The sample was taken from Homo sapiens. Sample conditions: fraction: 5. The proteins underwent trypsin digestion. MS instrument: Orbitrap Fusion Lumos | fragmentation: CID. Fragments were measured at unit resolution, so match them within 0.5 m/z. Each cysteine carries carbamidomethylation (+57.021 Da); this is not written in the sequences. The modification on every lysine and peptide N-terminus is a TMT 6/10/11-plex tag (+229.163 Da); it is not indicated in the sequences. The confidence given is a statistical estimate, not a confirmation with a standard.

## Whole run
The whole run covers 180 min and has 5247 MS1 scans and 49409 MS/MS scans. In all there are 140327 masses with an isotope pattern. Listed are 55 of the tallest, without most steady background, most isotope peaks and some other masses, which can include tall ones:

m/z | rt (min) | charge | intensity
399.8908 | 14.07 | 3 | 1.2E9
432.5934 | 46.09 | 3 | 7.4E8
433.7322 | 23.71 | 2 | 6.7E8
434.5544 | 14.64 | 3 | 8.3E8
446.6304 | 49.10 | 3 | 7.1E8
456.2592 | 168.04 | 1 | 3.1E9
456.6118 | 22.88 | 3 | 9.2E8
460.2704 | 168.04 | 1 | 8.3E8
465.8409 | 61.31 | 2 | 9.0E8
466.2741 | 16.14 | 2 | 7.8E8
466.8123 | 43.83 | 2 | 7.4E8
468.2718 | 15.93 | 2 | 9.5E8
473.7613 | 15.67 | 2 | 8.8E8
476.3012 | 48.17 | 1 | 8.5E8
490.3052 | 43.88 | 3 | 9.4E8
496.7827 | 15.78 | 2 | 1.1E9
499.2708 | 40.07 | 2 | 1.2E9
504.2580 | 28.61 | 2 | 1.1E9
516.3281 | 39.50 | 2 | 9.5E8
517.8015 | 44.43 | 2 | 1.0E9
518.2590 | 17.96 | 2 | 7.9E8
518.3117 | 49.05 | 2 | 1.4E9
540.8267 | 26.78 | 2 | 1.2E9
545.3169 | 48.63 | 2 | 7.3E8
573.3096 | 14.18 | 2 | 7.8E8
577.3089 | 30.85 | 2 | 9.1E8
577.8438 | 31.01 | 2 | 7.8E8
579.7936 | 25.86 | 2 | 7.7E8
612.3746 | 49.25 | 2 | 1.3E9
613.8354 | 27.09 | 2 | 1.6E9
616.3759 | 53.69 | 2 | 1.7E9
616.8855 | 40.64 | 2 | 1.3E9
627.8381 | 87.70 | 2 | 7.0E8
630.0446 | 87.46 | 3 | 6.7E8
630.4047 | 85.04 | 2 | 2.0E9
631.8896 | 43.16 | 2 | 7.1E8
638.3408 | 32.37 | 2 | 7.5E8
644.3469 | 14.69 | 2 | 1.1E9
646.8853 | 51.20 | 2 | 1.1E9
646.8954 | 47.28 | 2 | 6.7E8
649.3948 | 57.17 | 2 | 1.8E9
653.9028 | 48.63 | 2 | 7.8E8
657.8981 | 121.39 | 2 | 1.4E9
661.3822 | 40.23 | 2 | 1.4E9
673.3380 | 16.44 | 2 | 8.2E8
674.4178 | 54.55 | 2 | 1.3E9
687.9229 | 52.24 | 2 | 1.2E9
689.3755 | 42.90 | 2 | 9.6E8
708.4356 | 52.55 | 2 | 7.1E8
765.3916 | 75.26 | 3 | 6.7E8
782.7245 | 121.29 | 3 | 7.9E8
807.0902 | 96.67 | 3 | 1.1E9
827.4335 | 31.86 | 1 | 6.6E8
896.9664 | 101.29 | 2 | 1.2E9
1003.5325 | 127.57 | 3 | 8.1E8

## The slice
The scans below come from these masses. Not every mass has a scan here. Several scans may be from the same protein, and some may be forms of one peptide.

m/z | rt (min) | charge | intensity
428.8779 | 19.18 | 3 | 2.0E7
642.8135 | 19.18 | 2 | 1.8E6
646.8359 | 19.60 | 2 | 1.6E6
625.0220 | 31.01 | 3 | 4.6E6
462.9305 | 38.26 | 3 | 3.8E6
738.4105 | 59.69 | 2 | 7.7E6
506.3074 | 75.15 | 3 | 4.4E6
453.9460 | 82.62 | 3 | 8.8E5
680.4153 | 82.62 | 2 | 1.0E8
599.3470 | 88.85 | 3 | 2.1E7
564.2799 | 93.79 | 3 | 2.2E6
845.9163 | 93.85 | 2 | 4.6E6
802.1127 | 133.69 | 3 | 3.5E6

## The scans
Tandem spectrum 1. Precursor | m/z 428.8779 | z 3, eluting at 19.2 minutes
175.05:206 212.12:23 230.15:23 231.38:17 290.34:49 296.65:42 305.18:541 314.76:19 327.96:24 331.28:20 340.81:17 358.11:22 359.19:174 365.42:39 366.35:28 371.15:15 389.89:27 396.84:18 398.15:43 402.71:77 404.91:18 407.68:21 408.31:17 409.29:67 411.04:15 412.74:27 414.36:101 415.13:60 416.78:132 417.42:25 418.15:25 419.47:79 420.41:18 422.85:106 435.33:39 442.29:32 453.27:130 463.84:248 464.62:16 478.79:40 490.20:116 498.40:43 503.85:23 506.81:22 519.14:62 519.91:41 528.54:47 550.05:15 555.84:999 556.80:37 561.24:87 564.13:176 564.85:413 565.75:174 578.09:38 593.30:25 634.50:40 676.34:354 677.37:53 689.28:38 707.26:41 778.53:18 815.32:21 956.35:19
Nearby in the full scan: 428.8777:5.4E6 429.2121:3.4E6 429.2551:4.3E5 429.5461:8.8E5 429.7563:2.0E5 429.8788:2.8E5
Ions assigned: 175.05 y1 | 453.27 y3 | 305.18 y4²⁺ | 398.15 y6²⁺ | 463.84 y7²⁺ | 359.19 b1 | 490.20 b2 | 561.24 b3 | 676.34 b4 | 416.78 b5²⁺ | 498.40 b6²⁺ | 555.84 b7²⁺ | 707.26 y5-NH3 | 422.85 p-H2O³⁺ | 677.37 b4 isotope
Best candidate: EMADRYDR [0.99]

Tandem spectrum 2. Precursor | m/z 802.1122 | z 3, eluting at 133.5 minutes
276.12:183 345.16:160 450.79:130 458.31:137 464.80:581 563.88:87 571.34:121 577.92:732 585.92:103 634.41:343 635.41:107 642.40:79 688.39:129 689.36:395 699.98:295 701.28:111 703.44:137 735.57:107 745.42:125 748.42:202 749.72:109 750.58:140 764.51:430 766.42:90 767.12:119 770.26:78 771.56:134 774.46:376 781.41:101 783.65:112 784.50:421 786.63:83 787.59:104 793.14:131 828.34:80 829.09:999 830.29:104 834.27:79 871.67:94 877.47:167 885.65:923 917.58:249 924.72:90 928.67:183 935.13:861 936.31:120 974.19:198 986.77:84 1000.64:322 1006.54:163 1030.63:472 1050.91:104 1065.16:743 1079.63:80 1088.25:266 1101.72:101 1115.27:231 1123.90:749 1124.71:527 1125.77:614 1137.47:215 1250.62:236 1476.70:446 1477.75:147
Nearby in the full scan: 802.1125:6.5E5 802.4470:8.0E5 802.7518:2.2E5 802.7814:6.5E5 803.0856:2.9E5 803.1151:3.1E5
Ions assigned: 276.12 y2 | 748.42 y6 | 877.47 y7 | 1006.54 y8 | 1137.47 y9 | 1250.62 y10 | 1476.70 y12 | 917.58 y13²⁺ | 974.19 y14²⁺ | 1030.63 y15²⁺ | 345.16 b1 | 458.31 b2 | 571.34 b3 | 928.67 b4 | 464.80 b4²⁺ | 577.92 b6²⁺ | 634.41 b7²⁺ | 699.98 b8²⁺ | 764.51 b9²⁺ | 829.09 b10²⁺ | 885.65 b11²⁺ | 935.13 b12²⁺ | 1000.64 b13²⁺ | 1065.16 b14²⁺ | 1477.75 y12 isotope
Best candidate: DILKPEIMEEIVMETR [0.99]

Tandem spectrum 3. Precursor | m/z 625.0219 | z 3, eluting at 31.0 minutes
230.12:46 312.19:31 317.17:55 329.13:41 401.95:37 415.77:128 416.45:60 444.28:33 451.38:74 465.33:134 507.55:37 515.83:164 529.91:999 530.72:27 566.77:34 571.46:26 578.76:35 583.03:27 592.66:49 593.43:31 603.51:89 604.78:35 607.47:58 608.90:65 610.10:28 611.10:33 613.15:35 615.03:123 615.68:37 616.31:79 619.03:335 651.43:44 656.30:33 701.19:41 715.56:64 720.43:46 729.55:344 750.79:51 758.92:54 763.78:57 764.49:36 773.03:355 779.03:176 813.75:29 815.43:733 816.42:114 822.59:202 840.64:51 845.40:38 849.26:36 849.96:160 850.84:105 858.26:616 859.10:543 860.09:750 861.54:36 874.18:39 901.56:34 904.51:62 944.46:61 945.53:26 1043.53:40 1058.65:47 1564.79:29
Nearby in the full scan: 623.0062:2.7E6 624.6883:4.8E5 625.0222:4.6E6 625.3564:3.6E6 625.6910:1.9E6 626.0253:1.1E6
Ions assigned: 329.13 y3 | 815.43 y8 | 944.46 y9 | 1043.53 y10 | 779.03 y13²⁺ | 317.17 b1 | 415.77 b4²⁺ | 465.33 b5²⁺ | 1058.65 b6 | 529.91 b6²⁺ | 773.03 b11²⁺ | 849.96 b13²⁺ | 312.19 y3-NH3 | 729.55 y12²⁺ or b10²⁺ | 619.03 p-H2O³⁺ | 816.42 y8 isotope | 945.53 y9 isotope
Best candidate: SVGKVEPSSQSPGR [0.99]

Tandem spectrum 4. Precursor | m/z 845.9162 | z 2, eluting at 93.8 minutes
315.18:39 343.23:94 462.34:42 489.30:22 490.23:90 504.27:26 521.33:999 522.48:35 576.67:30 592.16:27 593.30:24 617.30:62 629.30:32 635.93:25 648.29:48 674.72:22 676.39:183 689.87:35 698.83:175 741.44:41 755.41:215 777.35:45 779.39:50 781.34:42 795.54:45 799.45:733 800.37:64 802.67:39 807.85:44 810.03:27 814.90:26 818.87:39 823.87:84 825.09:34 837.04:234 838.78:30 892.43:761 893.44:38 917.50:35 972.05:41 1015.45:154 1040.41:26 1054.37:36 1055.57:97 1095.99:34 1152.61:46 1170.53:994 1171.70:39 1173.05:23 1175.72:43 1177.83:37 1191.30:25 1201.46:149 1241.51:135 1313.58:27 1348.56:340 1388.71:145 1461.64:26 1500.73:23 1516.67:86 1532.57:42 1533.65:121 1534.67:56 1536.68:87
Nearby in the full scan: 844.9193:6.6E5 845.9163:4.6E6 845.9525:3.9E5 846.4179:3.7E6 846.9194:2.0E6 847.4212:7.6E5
Ions assigned: 521.33 y4 | 799.45 y6 | 1015.45 y8 | 1201.46 y10 | 1348.56 y11 | 674.72 y11²⁺ | 343.23 b1 | 490.23 b2 | 676.39 b4 | 777.35 b5 | 892.43 b6 | 1055.57 b7 | 1170.53 b8 | 1241.51 b9 | 1388.71 b10 | 1516.67 b11 | 504.27 y4-NH3 | 781.34 y6-H2O | 1152.61 b8-H2O | 315.18 a1 | 462.34 a2 | 648.29 a4 | 837.04 p-H2O²⁺ | 522.48 y4 isotope | 800.37 y6 isotope | 893.44 b6 isotope | 1171.70 b8 isotope
Best candidate: LFGETDYDAFQR [0.99]

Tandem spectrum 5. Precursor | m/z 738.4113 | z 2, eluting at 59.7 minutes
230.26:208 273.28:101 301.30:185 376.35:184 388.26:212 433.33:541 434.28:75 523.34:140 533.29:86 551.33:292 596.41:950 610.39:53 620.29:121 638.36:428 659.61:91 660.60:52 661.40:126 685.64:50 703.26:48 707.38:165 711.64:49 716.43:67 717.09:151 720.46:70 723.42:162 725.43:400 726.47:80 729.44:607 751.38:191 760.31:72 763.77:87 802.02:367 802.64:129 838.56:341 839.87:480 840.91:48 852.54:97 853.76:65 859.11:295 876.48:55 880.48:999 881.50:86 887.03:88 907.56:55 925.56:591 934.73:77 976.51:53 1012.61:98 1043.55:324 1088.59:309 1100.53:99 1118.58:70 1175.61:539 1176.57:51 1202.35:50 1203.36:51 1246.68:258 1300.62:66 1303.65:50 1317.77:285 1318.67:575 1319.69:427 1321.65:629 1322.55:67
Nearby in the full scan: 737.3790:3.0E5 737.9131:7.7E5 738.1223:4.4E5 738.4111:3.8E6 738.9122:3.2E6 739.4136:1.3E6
Ions assigned: 376.35 y1 | 433.33 y2 | 596.41 y3 | 725.43 y4 | 838.56 y5 | 925.56 y6 | 1088.59 y7 | 1175.61 y8 | 301.30 b1 | 388.26 b2 | 551.33 b3 | 638.36 b4 | 751.38 b5 | 880.48 b6 | 1043.55 b7 | 1100.53 b8 | 707.38 y4-H2O | 907.56 y6-H2O | 533.29 b3-H2O | 620.29 b4-H2O | 273.28 a1 | 523.34 a3 | 610.39 a4 | 723.42 a5 | 852.54 a6 | 729.44 p-H2O²⁺ | 434.28 y2 isotope | 726.47 y4 isotope | 881.50 b6 isotope | 1176.57 y8 isotope
Best candidate: ASYSLEYGK [0.99]

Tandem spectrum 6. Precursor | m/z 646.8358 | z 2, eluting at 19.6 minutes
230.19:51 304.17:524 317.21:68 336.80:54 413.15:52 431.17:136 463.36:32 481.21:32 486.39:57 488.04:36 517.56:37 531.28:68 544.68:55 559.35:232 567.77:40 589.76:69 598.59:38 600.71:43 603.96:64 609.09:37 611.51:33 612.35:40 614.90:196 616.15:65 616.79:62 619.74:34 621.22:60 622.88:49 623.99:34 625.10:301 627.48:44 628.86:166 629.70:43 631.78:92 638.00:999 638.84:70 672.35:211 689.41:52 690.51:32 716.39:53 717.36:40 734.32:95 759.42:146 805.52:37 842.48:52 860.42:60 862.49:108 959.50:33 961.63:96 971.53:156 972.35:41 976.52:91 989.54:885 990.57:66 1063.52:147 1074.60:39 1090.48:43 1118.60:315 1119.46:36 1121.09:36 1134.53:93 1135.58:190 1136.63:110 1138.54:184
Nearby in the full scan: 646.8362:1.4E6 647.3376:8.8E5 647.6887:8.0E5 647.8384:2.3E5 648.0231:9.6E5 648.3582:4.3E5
Ions assigned: 304.17 y2 | 621.22 y5 | 734.32 y6 | 805.52 y7 | 862.49 y8 | 976.52 y9 | 317.21 b1 | 431.17 b2 | 559.35 b4 | 672.35 b5 | 759.42 b6 | 860.42 b7 | 989.54 b8 | 1118.60 b9 | 716.39 y6-H2O | 959.50 y9-NH3 | 842.48 b7-H2O | 971.53 b8-H2O | 531.28 a4 | 638.00 p-H2O²⁺ | 972.35 b8-H2O isotope | 990.57 b8 isotope | 1119.46 b9 isotope
Best candidate: SNGALSTEER [0.99]

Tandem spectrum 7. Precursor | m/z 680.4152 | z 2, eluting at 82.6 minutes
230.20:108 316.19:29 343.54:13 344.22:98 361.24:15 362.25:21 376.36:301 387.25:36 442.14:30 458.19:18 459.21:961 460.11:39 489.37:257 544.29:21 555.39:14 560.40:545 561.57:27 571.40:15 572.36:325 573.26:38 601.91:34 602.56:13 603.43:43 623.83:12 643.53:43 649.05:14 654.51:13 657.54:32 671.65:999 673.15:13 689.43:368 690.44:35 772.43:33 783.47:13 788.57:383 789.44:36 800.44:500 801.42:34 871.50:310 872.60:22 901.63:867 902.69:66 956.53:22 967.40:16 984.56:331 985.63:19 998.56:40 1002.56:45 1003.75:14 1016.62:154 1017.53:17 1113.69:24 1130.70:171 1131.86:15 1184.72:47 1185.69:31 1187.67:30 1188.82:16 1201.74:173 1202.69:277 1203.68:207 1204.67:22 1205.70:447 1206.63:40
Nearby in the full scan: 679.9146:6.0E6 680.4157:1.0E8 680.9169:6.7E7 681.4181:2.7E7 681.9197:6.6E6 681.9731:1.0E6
Ions assigned: 376.36 y1 | 489.37 y2 | 560.40 y3 | 689.43 y4 | 788.57 y5 | 901.63 y6 | 1016.62 y7 | 344.22 b1 | 459.21 b2 | 572.36 b3 | 800.44 b5 | 871.50 b6 | 984.56 b7 | 998.56 y7-H2O | 442.14 b2-NH3 | 316.19 a1 | 544.29 a3 | 772.43 a5 | 956.53 a7 | 671.65 p-H2O²⁺ | 460.11 b2 isotope | 561.57 y3 isotope | 573.26 b3 isotope | 690.44 y4 isotope | 789.44 y5 isotope | 801.42 b5 isotope | 872.60 b6 isotope | 902.69 y6 isotope | 985.63 b7 isotope | 1017.53 y7 isotope
Best candidate: NDLVEALK [0.99]

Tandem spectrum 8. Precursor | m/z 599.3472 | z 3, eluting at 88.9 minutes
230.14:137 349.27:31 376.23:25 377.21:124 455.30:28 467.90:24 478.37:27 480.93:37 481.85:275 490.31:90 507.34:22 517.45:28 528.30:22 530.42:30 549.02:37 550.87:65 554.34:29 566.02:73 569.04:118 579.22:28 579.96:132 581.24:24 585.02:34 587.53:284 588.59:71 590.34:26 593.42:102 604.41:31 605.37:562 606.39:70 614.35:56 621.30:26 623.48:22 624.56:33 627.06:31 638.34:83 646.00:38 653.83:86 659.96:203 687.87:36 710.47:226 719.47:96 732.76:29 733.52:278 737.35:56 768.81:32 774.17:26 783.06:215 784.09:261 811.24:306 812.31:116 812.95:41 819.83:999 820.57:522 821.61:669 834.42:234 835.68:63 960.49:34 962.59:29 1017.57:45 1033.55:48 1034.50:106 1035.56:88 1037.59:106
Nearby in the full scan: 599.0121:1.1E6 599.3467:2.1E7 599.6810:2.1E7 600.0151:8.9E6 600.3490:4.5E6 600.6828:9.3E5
Ions assigned: 478.37 y4 | 638.34 y5 | 737.35 y6 | 834.42 y7 | 653.83 y9²⁺ | 710.47 y10²⁺ | 377.21 b1 | 490.31 b2 | 605.37 b3 | 962.59 b4 | 481.85 b4²⁺ | 530.42 b5²⁺ | 579.96 b6²⁺ | 659.96 b7²⁺ | 733.52 b8²⁺ | 783.06 b9²⁺ | 811.24 b10²⁺ | 349.27 a1 | 593.42 p-H2O³⁺ | 606.39 b3 isotope
Best candidate: FIDKPVCFVGR [0.99]

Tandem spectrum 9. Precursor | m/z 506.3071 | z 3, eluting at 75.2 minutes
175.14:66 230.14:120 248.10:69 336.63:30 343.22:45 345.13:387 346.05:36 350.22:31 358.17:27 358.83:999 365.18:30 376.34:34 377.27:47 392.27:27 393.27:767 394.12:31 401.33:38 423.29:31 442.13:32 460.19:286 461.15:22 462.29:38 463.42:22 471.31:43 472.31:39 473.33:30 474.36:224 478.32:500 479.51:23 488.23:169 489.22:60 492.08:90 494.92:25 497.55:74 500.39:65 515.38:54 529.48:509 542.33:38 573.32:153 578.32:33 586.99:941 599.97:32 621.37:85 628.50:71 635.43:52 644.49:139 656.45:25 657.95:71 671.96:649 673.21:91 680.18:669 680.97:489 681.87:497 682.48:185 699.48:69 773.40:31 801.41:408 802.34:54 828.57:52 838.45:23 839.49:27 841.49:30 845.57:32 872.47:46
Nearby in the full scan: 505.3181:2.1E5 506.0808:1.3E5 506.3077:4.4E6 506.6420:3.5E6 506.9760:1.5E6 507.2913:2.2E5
Ions assigned: 175.14 y1 | 358.83 y4²⁺ | 845.57 y5 | 423.29 y5²⁺ | 529.48 y7²⁺ | 586.99 y8²⁺ | 345.13 b1 | 460.19 b2 | 573.32 b3 | 336.63 b4²⁺ | 801.41 b5 | 872.47 b6 | 671.96 b8²⁺ | 461.15 b2 isotope | 802.34 b5 isotope
Best candidate: N(+0.98)DLVEALKR [0.99]

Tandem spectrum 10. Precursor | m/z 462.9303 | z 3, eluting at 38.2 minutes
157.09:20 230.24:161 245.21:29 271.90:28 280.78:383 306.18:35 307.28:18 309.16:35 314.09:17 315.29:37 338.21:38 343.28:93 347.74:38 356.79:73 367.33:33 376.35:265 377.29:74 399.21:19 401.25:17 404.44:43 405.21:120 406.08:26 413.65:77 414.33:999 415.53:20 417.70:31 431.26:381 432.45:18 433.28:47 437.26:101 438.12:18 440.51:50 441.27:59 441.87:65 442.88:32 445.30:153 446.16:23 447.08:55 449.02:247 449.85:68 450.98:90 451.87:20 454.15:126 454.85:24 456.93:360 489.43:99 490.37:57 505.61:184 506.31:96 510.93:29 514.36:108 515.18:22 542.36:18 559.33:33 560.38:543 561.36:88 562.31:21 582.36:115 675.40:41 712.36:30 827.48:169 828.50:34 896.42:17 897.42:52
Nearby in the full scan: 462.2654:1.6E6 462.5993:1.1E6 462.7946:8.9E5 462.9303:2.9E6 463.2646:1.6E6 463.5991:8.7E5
Ions assigned: 376.35 y1 | 560.38 y3 | 280.78 y3²⁺ | 675.40 y4 | 338.21 y4²⁺ | 437.26 y6²⁺ | 510.93 y7²⁺ | 367.33 b1 | 514.36 b2 | 712.36 b4 | 356.79 b4²⁺ | 827.48 b5 | 414.33 b5²⁺ | 506.31 b7²⁺ | 445.30 y2-H2O | 405.21 b5-H2O²⁺ | 456.93 p-H2O³⁺ | 377.29 y1 isotope | 446.16 y2-H2O isotope | 515.18 b2 isotope | 561.36 y3 isotope | 828.50 b5 isotope
Best candidate: HFPTDPSK [0.99]

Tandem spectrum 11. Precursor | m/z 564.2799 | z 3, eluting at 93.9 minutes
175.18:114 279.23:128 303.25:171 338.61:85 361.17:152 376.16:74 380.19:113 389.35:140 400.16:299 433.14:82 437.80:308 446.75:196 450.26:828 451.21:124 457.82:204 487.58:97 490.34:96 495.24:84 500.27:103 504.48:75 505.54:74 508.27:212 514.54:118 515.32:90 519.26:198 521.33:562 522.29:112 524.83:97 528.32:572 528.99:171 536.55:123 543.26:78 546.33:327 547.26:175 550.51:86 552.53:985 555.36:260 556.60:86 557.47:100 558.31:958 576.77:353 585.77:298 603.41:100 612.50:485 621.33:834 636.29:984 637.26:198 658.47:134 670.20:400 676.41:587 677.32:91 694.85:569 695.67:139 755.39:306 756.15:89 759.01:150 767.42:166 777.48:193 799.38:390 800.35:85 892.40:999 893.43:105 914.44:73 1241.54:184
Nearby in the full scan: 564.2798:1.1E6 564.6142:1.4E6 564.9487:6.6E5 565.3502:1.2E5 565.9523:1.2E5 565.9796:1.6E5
Same neutral mass as scan 4, at another charge and at about the same time. Recurring here: that scan's b2, b4, b5, b6, b9, y4 and y6.
Ions assigned: 175.18 y1 | 303.25 y2 | 450.26 y3 | 521.33 y4 | 636.29 y5 | 799.38 y6 | 400.16 y6²⁺ | 914.44 y7 | 457.82 y7²⁺ | 508.27 y8²⁺ | 490.34 b2 | 676.41 b4 | 777.48 b5 | 389.35 b5²⁺ | 892.40 b6 | 446.75 b6²⁺ | 528.32 b7²⁺ | 585.77 b8²⁺ | 1241.54 b9 | 621.33 b9²⁺ | 694.85 b10²⁺ | 759.01 b11²⁺ | 658.47 b4-H2O | 437.80 b6-H2O²⁺ | 576.77 b8-H2O²⁺ | 612.50 b9-H2O²⁺ | 519.26 a3 or b7-H2O²⁺ | 558.31 p-H2O³⁺ | 451.21 y3 isotope | 522.29 y4 isotope | 637.26 y5 isotope | 677.32 b4 isotope | 800.35 y6 isotope | 893.43 b6 isotope
Best candidate: LFGETDYDAFQR [0.99]

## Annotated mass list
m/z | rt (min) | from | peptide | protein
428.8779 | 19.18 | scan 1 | EMADRYDR | CTPS1
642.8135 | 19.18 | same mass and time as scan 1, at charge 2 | EMADRYDR | CTPS1
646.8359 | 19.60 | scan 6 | SNGALSTEER | ERC1
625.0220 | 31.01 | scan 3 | SVGKVEPSSQSPGR | ERC1
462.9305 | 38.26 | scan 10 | HFPTDPSK | PRPF18
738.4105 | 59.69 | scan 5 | ASYSLEYGK | APRT
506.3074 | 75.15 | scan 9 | N(+0.98)DLVEALKR | CAPZB
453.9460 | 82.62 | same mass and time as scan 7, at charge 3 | NDLVEALK | CAPZB
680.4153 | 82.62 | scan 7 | NDLVEALK | CAPZB
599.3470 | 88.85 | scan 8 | FIDKPVCFVGR | RPA3
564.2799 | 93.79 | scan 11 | LFGETDYDAFQR | PRPF18
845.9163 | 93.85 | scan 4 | LFGETDYDAFQR | PRPF18
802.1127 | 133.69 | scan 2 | DILKPEIMEEIVMETR | EXOSC2

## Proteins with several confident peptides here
- Scans 3 and 6: 2 peptides of ELKS/Rab6-interacting/CAST family member 1 (ERC1, Q8IUD2). These scans cover residues 7-20 and 410-419 of its 1116 residues.
- Scans 4, 10 and 11: 2 peptides of Pre-mRNA-splicing factor 18 (PRPF18, Q99633). These scans cover residues 97-108 and 328-335 of its 342 residues.
- Scans 7 and 9: 2 peptides of F-actin-capping protein subunit beta (CAPZB, P47756). These scans cover residues 260-268 of its 272 residues.